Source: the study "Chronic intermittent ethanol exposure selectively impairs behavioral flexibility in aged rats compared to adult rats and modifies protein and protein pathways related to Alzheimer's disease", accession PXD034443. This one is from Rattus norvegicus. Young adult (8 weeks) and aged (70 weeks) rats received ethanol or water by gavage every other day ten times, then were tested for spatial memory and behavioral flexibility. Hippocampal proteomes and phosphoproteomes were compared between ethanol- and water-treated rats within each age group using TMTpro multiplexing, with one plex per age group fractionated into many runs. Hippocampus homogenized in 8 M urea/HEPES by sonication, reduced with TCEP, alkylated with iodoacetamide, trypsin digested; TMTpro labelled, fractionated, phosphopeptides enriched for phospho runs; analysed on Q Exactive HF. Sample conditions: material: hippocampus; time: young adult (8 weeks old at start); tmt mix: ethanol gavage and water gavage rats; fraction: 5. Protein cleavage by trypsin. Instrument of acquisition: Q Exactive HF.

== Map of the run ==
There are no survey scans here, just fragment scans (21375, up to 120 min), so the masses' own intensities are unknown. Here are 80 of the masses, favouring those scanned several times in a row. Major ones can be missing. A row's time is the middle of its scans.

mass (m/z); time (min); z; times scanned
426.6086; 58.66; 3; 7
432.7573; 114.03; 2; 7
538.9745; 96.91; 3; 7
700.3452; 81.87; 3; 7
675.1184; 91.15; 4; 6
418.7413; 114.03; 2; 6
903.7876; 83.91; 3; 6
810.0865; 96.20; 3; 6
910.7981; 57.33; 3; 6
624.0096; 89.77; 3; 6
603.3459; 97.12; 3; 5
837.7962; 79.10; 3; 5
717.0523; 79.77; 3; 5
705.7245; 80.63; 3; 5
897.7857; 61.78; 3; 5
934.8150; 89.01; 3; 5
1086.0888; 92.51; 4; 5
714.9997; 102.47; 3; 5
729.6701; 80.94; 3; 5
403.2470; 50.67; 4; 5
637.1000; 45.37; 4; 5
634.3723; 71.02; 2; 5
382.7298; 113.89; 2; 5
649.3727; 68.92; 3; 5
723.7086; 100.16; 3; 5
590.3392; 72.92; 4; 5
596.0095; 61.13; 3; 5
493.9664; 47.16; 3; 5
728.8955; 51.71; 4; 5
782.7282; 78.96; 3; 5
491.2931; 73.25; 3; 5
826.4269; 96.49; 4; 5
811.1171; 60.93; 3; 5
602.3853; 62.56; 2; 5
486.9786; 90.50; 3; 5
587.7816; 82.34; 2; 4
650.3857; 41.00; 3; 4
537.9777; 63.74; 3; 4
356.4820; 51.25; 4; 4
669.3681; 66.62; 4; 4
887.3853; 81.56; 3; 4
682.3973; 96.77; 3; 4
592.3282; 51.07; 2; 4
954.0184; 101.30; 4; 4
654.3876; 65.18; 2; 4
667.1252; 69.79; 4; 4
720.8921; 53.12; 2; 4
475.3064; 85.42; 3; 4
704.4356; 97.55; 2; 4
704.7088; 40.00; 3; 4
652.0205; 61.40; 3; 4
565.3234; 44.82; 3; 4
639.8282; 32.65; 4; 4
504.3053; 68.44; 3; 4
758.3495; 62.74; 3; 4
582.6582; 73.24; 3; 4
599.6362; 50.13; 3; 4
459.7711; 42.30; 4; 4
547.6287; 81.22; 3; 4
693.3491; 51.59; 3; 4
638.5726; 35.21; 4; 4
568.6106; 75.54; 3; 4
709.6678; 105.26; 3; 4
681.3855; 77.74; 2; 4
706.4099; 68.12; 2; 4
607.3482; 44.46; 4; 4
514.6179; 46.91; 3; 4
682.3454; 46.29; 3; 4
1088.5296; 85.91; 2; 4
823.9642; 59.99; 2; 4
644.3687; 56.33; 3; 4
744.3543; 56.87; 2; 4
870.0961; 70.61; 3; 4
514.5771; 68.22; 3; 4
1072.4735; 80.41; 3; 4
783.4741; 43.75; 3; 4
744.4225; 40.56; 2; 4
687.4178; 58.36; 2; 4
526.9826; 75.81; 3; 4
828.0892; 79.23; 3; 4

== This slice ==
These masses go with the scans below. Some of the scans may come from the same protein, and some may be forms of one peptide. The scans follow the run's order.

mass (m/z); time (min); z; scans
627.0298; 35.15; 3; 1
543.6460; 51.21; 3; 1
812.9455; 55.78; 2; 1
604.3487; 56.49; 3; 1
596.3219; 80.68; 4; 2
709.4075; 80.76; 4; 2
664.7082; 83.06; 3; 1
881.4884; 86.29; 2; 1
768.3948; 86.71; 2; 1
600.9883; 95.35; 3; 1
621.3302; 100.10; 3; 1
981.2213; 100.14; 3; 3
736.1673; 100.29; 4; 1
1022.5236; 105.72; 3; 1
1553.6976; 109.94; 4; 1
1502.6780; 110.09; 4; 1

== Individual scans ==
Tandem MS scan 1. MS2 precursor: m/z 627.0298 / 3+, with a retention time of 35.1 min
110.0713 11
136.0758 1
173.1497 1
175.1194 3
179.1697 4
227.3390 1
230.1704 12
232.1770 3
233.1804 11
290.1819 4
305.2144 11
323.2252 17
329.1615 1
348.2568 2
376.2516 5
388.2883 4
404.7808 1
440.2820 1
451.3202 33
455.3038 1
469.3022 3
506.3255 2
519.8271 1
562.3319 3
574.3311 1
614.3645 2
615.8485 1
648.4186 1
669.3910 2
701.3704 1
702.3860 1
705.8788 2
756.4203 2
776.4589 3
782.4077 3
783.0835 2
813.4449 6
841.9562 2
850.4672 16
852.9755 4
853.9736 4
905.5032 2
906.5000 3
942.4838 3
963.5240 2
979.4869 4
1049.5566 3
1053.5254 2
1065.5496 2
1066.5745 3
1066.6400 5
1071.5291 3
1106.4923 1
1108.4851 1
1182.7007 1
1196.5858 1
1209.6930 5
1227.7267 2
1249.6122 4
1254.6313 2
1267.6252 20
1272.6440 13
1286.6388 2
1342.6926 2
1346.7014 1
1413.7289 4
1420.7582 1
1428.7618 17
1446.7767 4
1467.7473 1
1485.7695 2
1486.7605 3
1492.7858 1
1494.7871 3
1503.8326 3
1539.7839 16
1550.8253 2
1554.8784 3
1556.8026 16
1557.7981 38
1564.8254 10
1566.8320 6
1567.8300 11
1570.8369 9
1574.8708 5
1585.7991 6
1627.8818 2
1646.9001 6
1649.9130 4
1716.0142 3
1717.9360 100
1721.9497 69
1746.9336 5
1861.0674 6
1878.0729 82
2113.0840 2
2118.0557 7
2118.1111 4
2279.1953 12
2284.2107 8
Assignment: [+304.2071]-AK[+304.2071]EEGSW[+31.9898]K[+304.2071], tentative
Peaks accounted for:
305.21: intact tag
348.26: a_1
376.25: b_1
404.78: b_2 2+
451.32: y_1
469.30: b_3 2+
562.33: b_5 2+
669.39: y_2
705.88: b_7-H2O 2+
756.42: y_3
813.44: y_4
942.48: y_5
1053.53: y_6-H2O
1066.64: b_4
1071.53: y_6
1428.76: b_7
1503.83: y_7

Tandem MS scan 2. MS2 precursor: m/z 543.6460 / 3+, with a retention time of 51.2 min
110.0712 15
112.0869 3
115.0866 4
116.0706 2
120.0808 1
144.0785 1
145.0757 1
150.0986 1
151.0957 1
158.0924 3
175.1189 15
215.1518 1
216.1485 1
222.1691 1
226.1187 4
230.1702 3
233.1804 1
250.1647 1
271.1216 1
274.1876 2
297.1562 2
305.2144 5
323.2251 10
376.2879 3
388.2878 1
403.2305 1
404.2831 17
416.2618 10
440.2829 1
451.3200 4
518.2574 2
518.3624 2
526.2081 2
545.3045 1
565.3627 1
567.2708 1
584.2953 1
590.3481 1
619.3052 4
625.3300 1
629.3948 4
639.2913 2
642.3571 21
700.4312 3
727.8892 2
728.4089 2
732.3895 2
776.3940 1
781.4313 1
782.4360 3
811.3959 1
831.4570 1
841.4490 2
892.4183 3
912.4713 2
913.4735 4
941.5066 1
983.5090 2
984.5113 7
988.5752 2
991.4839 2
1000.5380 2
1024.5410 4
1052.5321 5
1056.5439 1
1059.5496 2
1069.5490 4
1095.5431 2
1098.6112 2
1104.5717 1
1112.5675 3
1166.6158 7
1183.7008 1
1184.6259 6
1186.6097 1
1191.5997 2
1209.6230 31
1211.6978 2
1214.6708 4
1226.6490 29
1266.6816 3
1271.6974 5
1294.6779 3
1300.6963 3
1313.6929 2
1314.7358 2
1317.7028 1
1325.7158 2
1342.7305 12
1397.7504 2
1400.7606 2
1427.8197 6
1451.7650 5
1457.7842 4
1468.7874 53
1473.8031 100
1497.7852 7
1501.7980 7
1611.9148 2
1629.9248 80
Assignment: [+304.2071]-VPQAMRPEAGLR, fairly confident
Peaks accounted for:
112.09: Imm-R-NH3
158.09: y_1-NH3
175.12: y_1
305.21: intact tag
376.29: a_1
404.28: b_1
416.26: y_4
545.30: y_5
625.33: y_6-NH3
629.39: b_3
642.36: y_6
700.43: b_4
781.43: y_7-NH3
912.47: y_8-NH3
983.51: y_9-NH3
1000.54: y_9

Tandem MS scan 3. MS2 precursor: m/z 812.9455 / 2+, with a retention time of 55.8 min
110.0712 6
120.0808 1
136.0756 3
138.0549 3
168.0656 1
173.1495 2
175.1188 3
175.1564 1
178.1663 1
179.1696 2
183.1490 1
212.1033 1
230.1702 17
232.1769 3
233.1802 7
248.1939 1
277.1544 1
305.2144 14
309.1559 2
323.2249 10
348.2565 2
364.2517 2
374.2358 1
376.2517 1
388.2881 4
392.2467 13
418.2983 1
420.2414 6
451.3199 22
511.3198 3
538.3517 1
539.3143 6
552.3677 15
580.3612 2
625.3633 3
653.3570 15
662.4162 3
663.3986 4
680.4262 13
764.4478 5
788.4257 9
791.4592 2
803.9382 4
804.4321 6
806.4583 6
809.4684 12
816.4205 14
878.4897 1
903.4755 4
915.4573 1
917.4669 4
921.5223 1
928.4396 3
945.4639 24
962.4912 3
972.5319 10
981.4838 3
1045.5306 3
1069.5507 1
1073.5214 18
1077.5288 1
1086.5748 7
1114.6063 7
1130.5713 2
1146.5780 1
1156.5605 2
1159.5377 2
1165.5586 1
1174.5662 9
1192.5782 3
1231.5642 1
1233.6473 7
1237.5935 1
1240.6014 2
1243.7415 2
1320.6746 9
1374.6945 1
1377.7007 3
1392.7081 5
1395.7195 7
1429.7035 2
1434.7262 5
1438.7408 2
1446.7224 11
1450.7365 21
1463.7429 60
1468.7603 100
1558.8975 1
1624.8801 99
Assignment: [+304.2071]-SFNYEQTK[+304.2071], confident
Peaks accounted for:
120.08: Imm-F
136.08: Imm-Y
305.21: intact tag
364.25: a_1
392.25: b_1
451.32: y_1
511.32: a_2
539.31: b_2
552.37: y_2
625.36: a_3
653.36: b_3
662.42: y_3-H2O
663.40: y_3-NH3
680.43: y_3
788.43: a_4
791.46: y_4-H2O
803.94: precursor-H2O 2+
804.43: precursor-NH3 2+
809.47: y_4
816.42: b_4
917.47: a_5
928.44: b_5-NH3
945.46: b_5
972.53: y_5
1045.53: a_6
1069.55: y_6-NH3
1073.52: b_6
1086.57: y_6
1146.58: a_7
1156.56: b_7-H2O
1174.57: b_7
1233.65: y_7
1624.88: precursor

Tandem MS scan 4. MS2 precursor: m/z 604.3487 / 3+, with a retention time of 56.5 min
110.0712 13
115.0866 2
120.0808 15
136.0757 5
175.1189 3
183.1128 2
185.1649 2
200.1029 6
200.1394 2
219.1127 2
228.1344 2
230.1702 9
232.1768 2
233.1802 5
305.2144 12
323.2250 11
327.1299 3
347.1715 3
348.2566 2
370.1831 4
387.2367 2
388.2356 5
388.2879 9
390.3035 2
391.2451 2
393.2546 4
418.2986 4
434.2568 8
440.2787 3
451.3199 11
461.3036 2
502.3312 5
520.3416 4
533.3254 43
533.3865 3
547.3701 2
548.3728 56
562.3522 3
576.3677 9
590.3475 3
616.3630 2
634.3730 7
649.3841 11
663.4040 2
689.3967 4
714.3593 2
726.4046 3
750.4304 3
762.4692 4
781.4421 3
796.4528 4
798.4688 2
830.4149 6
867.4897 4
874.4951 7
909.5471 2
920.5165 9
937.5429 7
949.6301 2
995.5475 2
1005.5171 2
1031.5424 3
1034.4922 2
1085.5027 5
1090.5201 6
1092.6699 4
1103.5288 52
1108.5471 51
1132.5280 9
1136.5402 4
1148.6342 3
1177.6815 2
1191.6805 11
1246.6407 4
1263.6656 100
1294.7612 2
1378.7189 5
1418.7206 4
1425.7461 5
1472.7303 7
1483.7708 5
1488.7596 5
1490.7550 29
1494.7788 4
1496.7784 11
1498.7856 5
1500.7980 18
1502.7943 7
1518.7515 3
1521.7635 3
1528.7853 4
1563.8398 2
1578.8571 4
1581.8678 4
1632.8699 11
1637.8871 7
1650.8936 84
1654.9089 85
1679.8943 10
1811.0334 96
Assignment: [+304.2071]-EISFRPNDPK[+304.2071], confident
Peaks accounted for:
120.08: Imm-F
305.21: intact tag
327.13: PND internal
434.26: b_1
451.32: y_1
548.37: y_2
616.36: b_3-H2O
634.37: b_3
663.40: y_3
689.40: y_9 2+
781.44: b_4
874.50: y_5
909.55: a_5
920.52: b_5-NH3
937.54: b_5
1148.63: b_7
1246.64: b_8-NH3
1263.67: b_8
1811.03: precursor

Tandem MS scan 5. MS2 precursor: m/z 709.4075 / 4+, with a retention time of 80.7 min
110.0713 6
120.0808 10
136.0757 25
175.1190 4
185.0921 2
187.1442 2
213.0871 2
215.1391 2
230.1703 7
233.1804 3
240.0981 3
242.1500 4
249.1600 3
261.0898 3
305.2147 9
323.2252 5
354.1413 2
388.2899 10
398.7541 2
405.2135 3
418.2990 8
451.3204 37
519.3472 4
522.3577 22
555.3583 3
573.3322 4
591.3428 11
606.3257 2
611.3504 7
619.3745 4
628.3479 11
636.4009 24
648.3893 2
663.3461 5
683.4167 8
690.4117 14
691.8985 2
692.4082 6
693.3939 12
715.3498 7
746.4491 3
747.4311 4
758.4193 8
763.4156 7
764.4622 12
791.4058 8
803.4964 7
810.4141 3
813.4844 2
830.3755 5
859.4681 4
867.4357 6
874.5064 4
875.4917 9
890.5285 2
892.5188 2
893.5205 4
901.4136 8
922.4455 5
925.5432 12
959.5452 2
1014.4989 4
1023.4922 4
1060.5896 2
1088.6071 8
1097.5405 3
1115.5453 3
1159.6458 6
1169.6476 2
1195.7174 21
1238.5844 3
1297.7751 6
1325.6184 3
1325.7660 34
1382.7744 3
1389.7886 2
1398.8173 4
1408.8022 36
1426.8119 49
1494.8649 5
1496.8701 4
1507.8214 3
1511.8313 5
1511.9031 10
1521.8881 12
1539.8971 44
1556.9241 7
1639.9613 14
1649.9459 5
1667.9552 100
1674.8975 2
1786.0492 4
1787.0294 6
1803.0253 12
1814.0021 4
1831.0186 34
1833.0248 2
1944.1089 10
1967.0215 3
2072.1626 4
Assignment: [+304.2071]-LTEDK[+304.2071]ETLQYLQQNAK[+304.2071], confident
Peaks accounted for:
136.08: Imm-Y
305.21: intact tag
405.21: LQY internal
418.30: b_1
451.32: y_1
519.35: b_2
522.36: y_2
619.37: y_3-NH3
636.40: y_3
648.39: b_3
746.45: y_4-H2O
747.43: y_4-NH3
763.42: b_4
764.46: y_4
875.49: y_5-NH3
892.52: y_5
1195.72: b_5

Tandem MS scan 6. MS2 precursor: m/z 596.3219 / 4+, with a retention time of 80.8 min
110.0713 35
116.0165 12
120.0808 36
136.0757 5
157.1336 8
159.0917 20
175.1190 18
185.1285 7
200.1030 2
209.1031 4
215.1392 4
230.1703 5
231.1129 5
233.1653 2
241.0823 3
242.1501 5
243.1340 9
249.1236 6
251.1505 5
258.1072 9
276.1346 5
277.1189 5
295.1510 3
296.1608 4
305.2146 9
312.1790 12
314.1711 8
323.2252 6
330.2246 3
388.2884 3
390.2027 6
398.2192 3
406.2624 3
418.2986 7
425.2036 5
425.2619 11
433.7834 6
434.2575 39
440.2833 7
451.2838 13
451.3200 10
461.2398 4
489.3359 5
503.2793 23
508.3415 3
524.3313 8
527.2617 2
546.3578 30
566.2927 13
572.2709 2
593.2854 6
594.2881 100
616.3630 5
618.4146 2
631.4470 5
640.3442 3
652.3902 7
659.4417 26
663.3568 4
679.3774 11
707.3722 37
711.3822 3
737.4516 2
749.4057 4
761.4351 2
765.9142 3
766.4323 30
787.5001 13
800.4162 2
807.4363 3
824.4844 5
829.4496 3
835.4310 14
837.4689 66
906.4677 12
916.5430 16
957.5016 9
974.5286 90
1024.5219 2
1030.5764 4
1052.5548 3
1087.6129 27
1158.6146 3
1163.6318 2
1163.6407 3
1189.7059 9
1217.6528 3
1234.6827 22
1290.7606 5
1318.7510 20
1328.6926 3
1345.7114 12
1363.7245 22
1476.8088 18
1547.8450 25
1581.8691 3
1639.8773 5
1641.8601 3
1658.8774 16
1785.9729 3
Assignment: [+304.2071]-EC[+57.0215]LQALEFLHANQVIHR, confident
Peaks accounted for:
110.07: Imm-H
120.08: Imm-F
157.13: AL-CO internal
175.12: y_1
185.13: AL internal
200.10: QA internal
209.10: HA internal
215.14: LE-CO internal
242.15: LQ internal
243.13: LE internal
249.12: EF-CO internal
251.15: LH internal
277.12: EF internal
295.15: y_2-NH3
296.16: ALE-H2O internal
305.21: intact tag
312.18: y_2
314.17: ALE internal
390.20: LEF internal
398.22: FLH internal
406.26: a_1
425.26: y_3
434.26: b_1
461.24: ALEF internal
524.33: y_4
527.26: EFLH internal
566.29: a_2
594.29: b_2
652.39: y_5
679.38: a_3
707.37: b_3
749.41: y_6-NH3
765.91: y_13-NH3 2+
766.43: y_6
800.42: b_11-NH3 2+
807.44: a_4
829.45: y_14-H2O 2+
835.43: b_4
837.47: y_7
906.47: b_5
957.50: y_8-NH3
974.53: y_8
1087.61: y_9
1217.65: y_10-NH3
1234.68: y_10
1345.71: y_11-H2O
1363.72: y_11
1476.81: y_12
1547.85: y_13
1658.88: y_14-NH3

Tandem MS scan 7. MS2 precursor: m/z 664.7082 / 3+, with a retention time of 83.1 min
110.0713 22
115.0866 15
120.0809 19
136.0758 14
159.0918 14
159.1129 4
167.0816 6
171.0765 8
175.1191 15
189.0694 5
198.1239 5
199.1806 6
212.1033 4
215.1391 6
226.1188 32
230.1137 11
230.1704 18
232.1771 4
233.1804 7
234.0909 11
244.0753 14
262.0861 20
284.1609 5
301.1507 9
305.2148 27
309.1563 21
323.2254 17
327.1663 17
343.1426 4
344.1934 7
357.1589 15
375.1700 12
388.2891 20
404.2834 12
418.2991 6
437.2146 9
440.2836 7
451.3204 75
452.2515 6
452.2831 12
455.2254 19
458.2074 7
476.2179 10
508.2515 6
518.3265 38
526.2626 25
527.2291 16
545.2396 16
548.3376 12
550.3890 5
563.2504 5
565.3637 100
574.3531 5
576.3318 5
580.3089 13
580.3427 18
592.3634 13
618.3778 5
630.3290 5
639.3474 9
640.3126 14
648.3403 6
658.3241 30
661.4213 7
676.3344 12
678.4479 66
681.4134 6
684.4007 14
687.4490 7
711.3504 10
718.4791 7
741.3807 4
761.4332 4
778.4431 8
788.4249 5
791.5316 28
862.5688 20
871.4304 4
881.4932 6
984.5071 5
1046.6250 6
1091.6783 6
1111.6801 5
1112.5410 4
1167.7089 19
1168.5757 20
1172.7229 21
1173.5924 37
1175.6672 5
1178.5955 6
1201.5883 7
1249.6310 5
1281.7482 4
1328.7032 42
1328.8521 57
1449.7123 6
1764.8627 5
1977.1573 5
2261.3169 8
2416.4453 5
Assignment: C[+57.0215]TLTSIPQTQALLNK[+304.2071], confident
Peaks accounted for:
234.09: a_2
244.08: b_2-H2O
262.09: b_2
301.15: TQA internal
305.21: intact tag
309.16: PQT-H2O internal
327.17: PQT internal
357.16: b_3-H2O
375.17: b_3
451.32: y_1
455.23: PQTQ internal
458.21: b_4-H2O
476.22: b_4
526.26: PQTQA internal
545.24: b_5-H2O
548.34: y_2-NH3
563.25: b_5
565.36: y_2
639.35: PQTQAL internal
648.34: a_6
658.32: b_6-H2O
661.42: y_3-NH3
676.33: b_6
678.45: y_3
791.53: y_4
862.57: y_5
1091.68: y_7
1112.54: b_10-H2O
1173.59: a_11
1201.59: b_11

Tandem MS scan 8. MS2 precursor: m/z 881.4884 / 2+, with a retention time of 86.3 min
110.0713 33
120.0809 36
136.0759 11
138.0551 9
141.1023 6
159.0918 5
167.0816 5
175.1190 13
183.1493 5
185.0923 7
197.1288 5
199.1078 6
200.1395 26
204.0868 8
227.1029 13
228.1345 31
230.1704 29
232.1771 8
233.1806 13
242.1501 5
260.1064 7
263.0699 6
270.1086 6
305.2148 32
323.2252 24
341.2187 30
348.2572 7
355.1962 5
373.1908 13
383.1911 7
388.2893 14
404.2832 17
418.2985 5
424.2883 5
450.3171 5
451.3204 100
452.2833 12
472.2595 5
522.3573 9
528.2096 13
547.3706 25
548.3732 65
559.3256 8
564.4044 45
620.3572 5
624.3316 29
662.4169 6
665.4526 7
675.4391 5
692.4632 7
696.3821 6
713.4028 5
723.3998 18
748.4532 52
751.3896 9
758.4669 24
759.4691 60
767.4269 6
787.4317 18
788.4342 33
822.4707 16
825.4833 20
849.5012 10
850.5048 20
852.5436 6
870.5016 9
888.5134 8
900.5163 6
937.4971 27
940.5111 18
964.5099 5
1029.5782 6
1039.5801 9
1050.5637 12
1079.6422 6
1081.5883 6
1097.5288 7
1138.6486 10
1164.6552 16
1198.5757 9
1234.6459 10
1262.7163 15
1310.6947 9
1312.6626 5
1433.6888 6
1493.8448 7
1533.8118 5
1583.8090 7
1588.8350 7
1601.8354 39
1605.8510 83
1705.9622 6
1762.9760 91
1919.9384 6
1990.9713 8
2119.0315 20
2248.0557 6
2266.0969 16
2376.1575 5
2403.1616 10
Assignment: [+304.2071]-FGDVVDC[+57.0215]TLK[+304.2071], confident
Peaks accounted for:
120.08: Imm-F
305.21: intact tag
424.29: a_1
451.32: y_1
452.28: b_1
564.40: y_2
624.33: b_3
665.45: y_3
723.40: b_4
822.47: b_5
825.48: y_4
937.50: b_6
940.51: y_5
1039.58: y_6
1097.53: b_7
1138.65: y_7
1198.58: b_8
1310.69: y_9

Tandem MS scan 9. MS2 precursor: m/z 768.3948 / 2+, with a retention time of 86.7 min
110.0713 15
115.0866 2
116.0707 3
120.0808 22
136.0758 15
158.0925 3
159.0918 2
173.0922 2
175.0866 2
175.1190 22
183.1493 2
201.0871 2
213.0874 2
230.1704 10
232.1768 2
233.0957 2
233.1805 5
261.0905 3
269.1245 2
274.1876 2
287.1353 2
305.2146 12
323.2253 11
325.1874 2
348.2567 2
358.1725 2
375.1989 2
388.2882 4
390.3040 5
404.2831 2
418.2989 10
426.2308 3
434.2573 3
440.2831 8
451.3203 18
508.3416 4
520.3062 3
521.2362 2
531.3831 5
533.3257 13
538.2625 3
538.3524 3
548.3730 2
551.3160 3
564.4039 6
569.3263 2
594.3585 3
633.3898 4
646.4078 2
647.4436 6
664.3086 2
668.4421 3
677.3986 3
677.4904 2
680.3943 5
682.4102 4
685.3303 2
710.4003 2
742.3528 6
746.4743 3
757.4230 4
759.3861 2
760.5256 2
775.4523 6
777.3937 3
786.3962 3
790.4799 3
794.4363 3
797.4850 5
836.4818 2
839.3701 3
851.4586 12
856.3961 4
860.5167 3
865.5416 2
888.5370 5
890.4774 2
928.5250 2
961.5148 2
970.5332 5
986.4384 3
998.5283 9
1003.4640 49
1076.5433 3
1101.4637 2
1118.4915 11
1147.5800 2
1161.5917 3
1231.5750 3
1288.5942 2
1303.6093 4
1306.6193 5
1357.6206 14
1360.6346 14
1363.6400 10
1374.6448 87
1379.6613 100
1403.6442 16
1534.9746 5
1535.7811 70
Assignment: [+304.2071]-LDFNGFYAER, confident
Peaks accounted for:
120.08: Imm-F
136.08: Imm-Y
158.09: y_1-NH3
175.12: y_1
287.14: y_2-NH3
305.21: intact tag
358.17: y_3-NH3
375.20: y_3
390.30: a_1
418.30: b_1
521.24: y_4-NH3
533.33: b_2
538.26: y_4
680.39: b_3
685.33: y_5
742.35: y_6
759.39: precursor-H2O 2+
794.44: b_4
839.37: y_7-NH3
851.46: b_5
856.40: y_7
970.53: a_6
986.44: y_8-NH3
998.53: b_6
1003.46: y_8
1101.46: y_9-NH3
1118.49: y_9
1161.59: b_7
1535.78: precursor

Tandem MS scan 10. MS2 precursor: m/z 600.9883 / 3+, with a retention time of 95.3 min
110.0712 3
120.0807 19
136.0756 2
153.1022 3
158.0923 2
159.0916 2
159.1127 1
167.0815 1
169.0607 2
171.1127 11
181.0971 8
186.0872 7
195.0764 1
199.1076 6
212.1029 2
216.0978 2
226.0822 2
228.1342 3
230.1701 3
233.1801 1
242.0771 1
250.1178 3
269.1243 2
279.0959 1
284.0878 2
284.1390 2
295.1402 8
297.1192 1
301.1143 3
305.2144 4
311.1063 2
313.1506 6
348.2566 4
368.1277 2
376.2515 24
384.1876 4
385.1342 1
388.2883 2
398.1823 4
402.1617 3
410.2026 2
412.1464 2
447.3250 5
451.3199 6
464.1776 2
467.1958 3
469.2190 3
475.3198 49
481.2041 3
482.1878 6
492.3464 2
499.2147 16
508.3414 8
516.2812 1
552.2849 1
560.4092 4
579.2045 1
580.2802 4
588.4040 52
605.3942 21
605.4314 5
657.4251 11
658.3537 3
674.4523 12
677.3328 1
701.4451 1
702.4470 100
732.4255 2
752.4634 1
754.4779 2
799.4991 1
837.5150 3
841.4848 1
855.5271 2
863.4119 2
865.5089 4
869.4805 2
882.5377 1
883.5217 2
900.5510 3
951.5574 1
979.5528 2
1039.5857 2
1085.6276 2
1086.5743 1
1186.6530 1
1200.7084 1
Assignment: unassigned

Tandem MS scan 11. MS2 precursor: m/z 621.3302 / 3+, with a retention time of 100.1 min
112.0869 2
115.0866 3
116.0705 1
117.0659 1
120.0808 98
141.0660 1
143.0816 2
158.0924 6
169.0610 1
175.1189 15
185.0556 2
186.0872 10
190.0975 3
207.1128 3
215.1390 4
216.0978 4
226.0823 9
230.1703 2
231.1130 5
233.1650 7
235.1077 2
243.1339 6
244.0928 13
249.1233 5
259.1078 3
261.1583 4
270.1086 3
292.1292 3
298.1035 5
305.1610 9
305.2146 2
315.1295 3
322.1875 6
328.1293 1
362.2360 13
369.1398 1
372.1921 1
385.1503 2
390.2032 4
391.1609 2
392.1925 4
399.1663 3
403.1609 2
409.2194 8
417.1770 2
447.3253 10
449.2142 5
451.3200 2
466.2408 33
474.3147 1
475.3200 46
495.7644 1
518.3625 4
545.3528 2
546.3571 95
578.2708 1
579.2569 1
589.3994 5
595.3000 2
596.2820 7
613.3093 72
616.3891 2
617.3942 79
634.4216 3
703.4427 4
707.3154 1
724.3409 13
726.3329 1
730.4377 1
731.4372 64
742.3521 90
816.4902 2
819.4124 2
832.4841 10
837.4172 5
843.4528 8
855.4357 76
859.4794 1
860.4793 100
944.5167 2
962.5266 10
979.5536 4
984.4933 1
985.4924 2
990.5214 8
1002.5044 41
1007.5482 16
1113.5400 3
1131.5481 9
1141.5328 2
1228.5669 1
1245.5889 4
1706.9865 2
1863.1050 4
Assignment: [+304.2071]-GIAANEFLEFGSFR, confident
Peaks accounted for:
112.09: Imm-R-NH3
115.09: AA-CO internal
120.08: Imm-F
143.08: AA internal
158.09: y_1-NH3
175.12: y_1
186.09: AN internal
207.11: SF-CO internal
215.14: LE-CO internal
216.10: NE-CO internal
226.08: NE-H2O internal
233.17: FL-CO internal
235.11: SF internal
243.13: LE internal
244.09: NE internal
261.16: FL internal
292.13: FGS internal
305.16: y_2-NH3
305.21: intact tag
315.13: ANE internal
322.19: y_2
362.24: b_1
372.19: EFL-H2O internal
390.20: EFL internal
391.16: NEF internal
392.19: y_3-NH3
409.22: y_3
447.33: a_2
449.21: y_4-NH3
466.24: y_4
475.32: b_2
518.36: a_3
546.36: b_3
589.40: a_4
595.30: y_5-H2O
596.28: y_5-NH3
613.31: y_5
617.39: b_4
703.44: a_5
724.34: y_6-H2O
731.44: b_5
742.35: y_6
832.48: a_6
843.45: b_6-NH3
855.44: y_7
860.48: b_6
979.55: a_7
984.49: y_8-H2O
990.52: b_7-NH3
1002.50: y_8
1007.55: b_7
1113.54: y_9-H2O
1131.55: y_9
1228.57: y_10-NH3
1245.59: y_10

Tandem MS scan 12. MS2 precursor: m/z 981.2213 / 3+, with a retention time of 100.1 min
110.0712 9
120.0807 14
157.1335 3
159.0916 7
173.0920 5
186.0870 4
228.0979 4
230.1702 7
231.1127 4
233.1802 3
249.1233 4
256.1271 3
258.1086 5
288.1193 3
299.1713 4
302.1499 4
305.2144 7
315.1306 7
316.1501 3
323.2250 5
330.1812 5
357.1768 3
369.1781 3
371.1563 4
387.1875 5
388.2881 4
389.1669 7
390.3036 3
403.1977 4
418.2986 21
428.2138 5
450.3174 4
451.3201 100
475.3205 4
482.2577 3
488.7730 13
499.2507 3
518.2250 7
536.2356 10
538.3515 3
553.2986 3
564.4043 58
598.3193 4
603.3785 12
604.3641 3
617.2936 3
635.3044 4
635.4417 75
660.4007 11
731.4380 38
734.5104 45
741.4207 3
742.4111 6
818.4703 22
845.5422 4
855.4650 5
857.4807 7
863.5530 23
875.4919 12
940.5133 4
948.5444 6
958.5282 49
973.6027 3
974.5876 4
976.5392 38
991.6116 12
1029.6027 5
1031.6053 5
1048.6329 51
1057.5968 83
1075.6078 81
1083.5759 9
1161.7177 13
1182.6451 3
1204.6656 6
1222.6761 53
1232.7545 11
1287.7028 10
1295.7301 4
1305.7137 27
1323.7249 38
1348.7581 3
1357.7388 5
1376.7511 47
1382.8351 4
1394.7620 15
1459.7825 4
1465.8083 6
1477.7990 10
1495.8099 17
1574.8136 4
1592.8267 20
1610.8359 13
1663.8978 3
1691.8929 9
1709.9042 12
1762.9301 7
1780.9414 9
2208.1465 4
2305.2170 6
Assignment: [+304.2071]-IGQGASGTVFTATDVALGQEVAIK[+304.2071], confident
Peaks accounted for:
120.08: Imm-F
173.09: TA internal
186.09: GQ internal
231.11: FT-H2O internal
249.12: FT internal
258.11: QE internal
288.12: ATD internal
299.17: LGQ internal
305.21: intact tag
315.13: GQE internal
316.15: TDV internal
357.18: QEV internal
387.19: ATDV internal
389.17: TATD internal
390.30: a_1
418.30: b_1
428.21: LGQE internal
451.32: y_1
475.32: b_2
564.40: y_2
603.38: b_3
635.44: y_3
660.40: b_4
731.44: b_5
734.51: y_4
818.47: b_6
845.54: y_5-H2O
857.48: b_7-H2O
863.55: y_5
875.49: b_7
948.54: a_8
958.53: b_8-H2O
973.60: y_6-H2O
974.59: y_6-NH3
976.54: b_8
991.61: y_6
1031.61: y_7-NH3
1048.63: y_7
1057.60: b_9-H2O
1075.61: b_9
1161.72: y_8
1204.67: b_10-H2O
1222.68: b_10
1232.75: y_9
1295.73: a_11
1305.71: b_11-H2O
1323.72: b_11
1376.75: b_12-H2O
1394.76: b_12
1477.80: b_13-H2O
1495.81: b_13
1592.83: b_14-H2O
1610.84: b_14
1691.89: b_15-H2O
1709.90: b_15
1762.93: b_16-H2O
1780.94: b_16
2208.15: b_20

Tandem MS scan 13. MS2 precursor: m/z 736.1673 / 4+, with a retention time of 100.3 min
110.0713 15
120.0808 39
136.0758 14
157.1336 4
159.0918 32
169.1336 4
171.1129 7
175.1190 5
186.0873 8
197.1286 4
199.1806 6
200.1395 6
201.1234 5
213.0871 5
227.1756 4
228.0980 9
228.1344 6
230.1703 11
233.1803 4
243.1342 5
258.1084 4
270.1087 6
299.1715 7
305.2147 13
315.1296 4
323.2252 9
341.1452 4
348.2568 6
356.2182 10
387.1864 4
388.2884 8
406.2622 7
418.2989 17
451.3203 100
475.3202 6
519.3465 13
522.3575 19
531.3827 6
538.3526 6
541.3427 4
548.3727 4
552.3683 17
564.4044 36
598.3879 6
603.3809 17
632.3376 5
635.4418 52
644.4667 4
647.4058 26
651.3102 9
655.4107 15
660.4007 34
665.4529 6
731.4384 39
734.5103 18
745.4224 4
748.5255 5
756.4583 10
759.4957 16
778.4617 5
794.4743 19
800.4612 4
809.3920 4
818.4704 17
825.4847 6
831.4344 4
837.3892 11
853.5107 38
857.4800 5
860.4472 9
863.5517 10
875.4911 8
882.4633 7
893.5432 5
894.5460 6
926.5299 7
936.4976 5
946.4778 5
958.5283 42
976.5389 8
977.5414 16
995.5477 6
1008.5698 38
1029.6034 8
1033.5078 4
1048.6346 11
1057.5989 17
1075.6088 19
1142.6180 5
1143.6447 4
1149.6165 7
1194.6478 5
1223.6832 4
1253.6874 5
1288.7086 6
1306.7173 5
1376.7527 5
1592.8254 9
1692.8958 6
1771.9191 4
Same neutral mass as scan 12, in a different charge state and at about the same time. The peaks in common include that scan's b_8, b_9, y_1, y_2, y_3, y_4, y_5 and y_7.
Assignment: [+304.2071]-IGQGASGTVFTATDVALGQEVAIK[+304.2071], confident
Peaks accounted for:
120.08: Imm-F
171.11: VA internal
186.09: GQ internal
201.12: TV internal
258.11: QE internal
299.17: LGQ internal
305.21: intact tag
315.13: GQE internal
387.19: ATDV internal
418.30: b_1
451.32: y_1
475.32: b_2
564.40: y_2
603.38: b_3
635.44: y_3
660.40: b_4
731.44: b_5
734.51: y_4
800.46: b_6-H2O
818.47: b_6
857.48: b_7-H2O
863.55: y_5
875.49: b_7
958.53: b_8-H2O
976.54: b_8
1048.63: y_7
1057.60: b_9-H2O
1075.61: b_9
1253.69: y_23-H2O 2+
1376.75: b_12-H2O
1592.83: b_14-H2O

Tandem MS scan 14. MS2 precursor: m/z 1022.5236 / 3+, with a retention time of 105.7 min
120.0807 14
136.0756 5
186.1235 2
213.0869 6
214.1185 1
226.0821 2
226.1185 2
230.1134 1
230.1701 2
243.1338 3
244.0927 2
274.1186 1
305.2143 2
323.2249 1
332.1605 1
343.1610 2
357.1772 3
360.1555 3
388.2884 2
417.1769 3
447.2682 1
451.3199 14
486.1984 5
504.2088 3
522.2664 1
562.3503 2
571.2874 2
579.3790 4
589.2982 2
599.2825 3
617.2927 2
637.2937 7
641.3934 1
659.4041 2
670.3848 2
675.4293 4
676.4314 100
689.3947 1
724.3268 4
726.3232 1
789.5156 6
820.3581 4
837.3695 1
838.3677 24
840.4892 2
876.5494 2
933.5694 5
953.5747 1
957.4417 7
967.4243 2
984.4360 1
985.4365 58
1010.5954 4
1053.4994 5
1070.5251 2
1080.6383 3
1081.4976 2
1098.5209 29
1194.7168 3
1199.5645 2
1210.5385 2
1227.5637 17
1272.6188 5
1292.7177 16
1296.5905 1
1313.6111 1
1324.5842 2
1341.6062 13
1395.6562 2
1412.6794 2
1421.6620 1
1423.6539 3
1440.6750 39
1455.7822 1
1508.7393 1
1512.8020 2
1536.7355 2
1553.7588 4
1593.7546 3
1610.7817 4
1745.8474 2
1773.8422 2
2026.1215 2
Assignment: [+304.2071]-GC[+57.0215]DSNFIENVLGYPDFGSIPQK[+304.2071], confident
Peaks accounted for:
120.08: Imm-F
136.08: Imm-Y
186.12: NV-CO internal
213.09: PD internal
214.12: NV internal
226.08: EN-H2O internal
226.12: PQ internal
243.13: IE internal
244.09: EN internal
305.21: intact tag
343.16: ENV internal
357.18: IEN internal
360.16: PDF internal
417.18: PDFG internal
451.32: y_1
504.21: PDFGS internal
522.27: b_2
562.35: y_2-NH3
579.38: y_2
617.29: PDFGSI internal
637.29: b_3
659.40: y_3-NH3
676.43: y_3
724.33: b_4
789.52: y_4
820.36: b_5-H2O
838.37: b_5
876.55: y_5
933.57: y_6
957.44: a_6
967.42: b_6-H2O
985.44: b_6
1070.53: a_7
1080.64: y_7
1081.50: b_7-NH3
1098.52: b_7
1199.56: a_8
1210.54: b_8-NH3
1227.56: b_8
1292.72: y_9
1313.61: a_9
1324.58: b_9-NH3
1341.61: b_9
1412.68: a_10
1423.65: b_10-NH3
1440.68: b_10
1455.78: y_10
1512.80: y_11
1536.74: b_11-NH3
1553.76: b_11
1593.75: b_12-NH3
1610.78: b_12
1745.85: a_13
1773.84: b_13
Looks chimeric with: [+304.2071]-DHLIGIGIAPLEFLPGENADSLGLSGR [z=3] - b_3 670.38, y_7 689.39, b_5 840.49, b_6 953.57, b_7 1010.60, b_9 1194.72, y_13 1272.62

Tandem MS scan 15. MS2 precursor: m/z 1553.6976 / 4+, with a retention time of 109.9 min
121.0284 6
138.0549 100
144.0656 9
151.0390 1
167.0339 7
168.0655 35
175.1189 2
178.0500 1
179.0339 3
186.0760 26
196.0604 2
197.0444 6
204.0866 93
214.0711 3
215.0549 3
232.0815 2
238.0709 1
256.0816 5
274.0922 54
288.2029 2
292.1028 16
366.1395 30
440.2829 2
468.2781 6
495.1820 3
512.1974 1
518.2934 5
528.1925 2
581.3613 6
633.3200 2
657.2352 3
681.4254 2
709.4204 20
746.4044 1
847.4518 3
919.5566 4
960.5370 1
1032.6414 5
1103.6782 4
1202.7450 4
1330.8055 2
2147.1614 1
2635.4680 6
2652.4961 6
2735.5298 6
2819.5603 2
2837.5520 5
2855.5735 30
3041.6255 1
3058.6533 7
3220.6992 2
Assignment: [+304.2071]-YLQPLLAVQFTNLTLDTEIR plus an N-glycan near 3559 Da; its composition is open, fairly confident
Peaks accounted for:
138.05: oxonium HexNAc fragment
144.07: oxonium HexNAc fragment
168.07: oxonium HexNAc-2H2O
175.12: y_1
186.08: oxonium HexNAc-H2O
204.09: oxonium HexNAc
274.09: oxonium NeuAc-H2O
288.20: y_2
292.10: oxonium NeuAc
366.14: oxonium HexHexNAc
440.28: a_1
468.28: b_1
512.20: oxonium HexHexNAcFuc
518.29: y_4
528.19: oxonium Hex2HexNAc
581.36: b_2
633.32: y_5
657.24: oxonium HexHexNAcNeuAc
681.43: a_3
709.42: b_3
746.40: y_6
847.45: y_7
919.56: b_5
960.54: y_8
1032.64: b_6
1103.68: b_7
1202.75: b_8
1330.81: b_9
2652.50: Y0
2855.57: Y1
3058.65: Y2
3220.70: Y3

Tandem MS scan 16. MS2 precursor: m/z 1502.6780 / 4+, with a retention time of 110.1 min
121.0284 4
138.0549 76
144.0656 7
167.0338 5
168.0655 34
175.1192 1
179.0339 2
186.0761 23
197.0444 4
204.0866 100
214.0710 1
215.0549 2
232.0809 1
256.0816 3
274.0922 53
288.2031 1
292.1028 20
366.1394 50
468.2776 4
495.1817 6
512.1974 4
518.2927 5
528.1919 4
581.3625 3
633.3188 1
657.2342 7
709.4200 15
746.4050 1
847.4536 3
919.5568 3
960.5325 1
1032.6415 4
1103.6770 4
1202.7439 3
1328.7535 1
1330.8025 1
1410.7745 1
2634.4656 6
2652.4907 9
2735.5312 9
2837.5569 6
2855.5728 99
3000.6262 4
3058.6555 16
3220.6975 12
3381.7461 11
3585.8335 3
Assignment: [+304.2071]-YLQPLLAVQFTNLTLDTEIR with an N-glycan of about 3355 Da, composition not settled, fairly confident
Peaks accounted for:
138.05: oxonium HexNAc fragment
144.07: oxonium HexNAc fragment
168.07: oxonium HexNAc-2H2O
175.12: y_1
186.08: oxonium HexNAc-H2O
204.09: oxonium HexNAc
274.09: oxonium NeuAc-H2O
288.20: y_2
292.10: oxonium NeuAc
366.14: oxonium HexHexNAc
468.28: b_1
518.29: y_4
528.19: oxonium Hex2HexNAc
581.36: b_2
633.32: y_5
657.23: oxonium HexHexNAcNeuAc
709.42: b_3
746.41: y_6
847.45: y_7
919.56: b_5
960.53: y_8
1032.64: b_6
1103.68: b_7
1202.74: b_8
1330.80: b_9
2652.49: Y0
2855.57: Y1
3058.66: Y2
3220.70: Y3

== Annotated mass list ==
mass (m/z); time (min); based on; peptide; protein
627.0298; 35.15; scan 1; [+304.2071]-AK[+304.2071]EEGSW[+31.9898]K[+304.2071] (only a guess); Atp1b1, if the peptide is right
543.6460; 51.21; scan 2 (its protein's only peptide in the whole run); [+304.2071]-VPQAMRPEAGLR; Vwa1 (rests on one peptide)
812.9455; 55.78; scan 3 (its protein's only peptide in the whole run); [+304.2071]-SFNYEQTK[+304.2071]; Pcdh17 (rests on one peptide)
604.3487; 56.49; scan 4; [+304.2071]-EISFRPNDPK[+304.2071]; Atp1b1
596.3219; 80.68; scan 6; [+304.2071]-EC[+57.0215]LQALEFLHANQVIHR; Pak2
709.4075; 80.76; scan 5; [+304.2071]-LTEDK[+304.2071]ETLQYLQQNAK[+304.2071]; Tubgcp2
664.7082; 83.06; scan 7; C[+57.0215]TLTSIPQTQALLNK[+304.2071]; Sec24b
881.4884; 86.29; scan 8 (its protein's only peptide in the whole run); [+304.2071]-FGDVVDC[+57.0215]TLK[+304.2071]; Hnrnpd (rests on one peptide)
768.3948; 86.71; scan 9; [+304.2071]-LDFNGFYAER; Tubgcp2
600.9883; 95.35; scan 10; unassigned; -
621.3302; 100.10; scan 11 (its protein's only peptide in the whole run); [+304.2071]-GIAANEFLEFGSFR; Mpp1 (rests on one peptide)
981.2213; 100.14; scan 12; [+304.2071]-IGQGASGTVFTATDVALGQEVAIK[+304.2071]; Pak2
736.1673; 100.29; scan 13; [+304.2071]-IGQGASGTVFTATDVALGQEVAIK[+304.2071]; Pak2
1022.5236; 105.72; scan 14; [+304.2071]-GC[+57.0215]DSNFIENVLGYPDFGSIPQK[+304.2071]; Sec24b
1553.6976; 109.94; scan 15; [+304.2071]-YLQPLLAVQFTNLTLDTEIR carrying about 3559 Da of N-glycan of unsettled composition; Atp1b1
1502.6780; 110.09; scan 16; [+304.2071]-YLQPLLAVQFTNLTLDTEIR plus an N-glycan near 3355 Da; its composition is open; Atp1b1

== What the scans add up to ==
- Scans 4, 15 and 16: 2 peptides of Sodium/potassium-transporting ATPase subunit beta-1 (Atp1b1, P07340). These scans cover residues 87-96 and 255-274 of its 304 residues. Scan 1 may belong here too.
- Scans 5 and 9: 2 peptides of Gamma-tubulin complex component (Tubgcp2, A6HXD6). These scans cover residues 88-103 and 862-871 of its 905 residues.
- Scans 6, 12 and 13: 2 peptides of Serine/threonine-protein kinase PAK 2 (Pak2, Q64303). These scans cover residues 255-278 and 351-367 of its 524 residues.
- Scans 7 and 14: 2 peptides of SEC24 homolog B, COPII coat complex component (Sec24b, A0ABK0LR69). These scans cover residues 578-592 and 1190-1211 of its 1284 residues.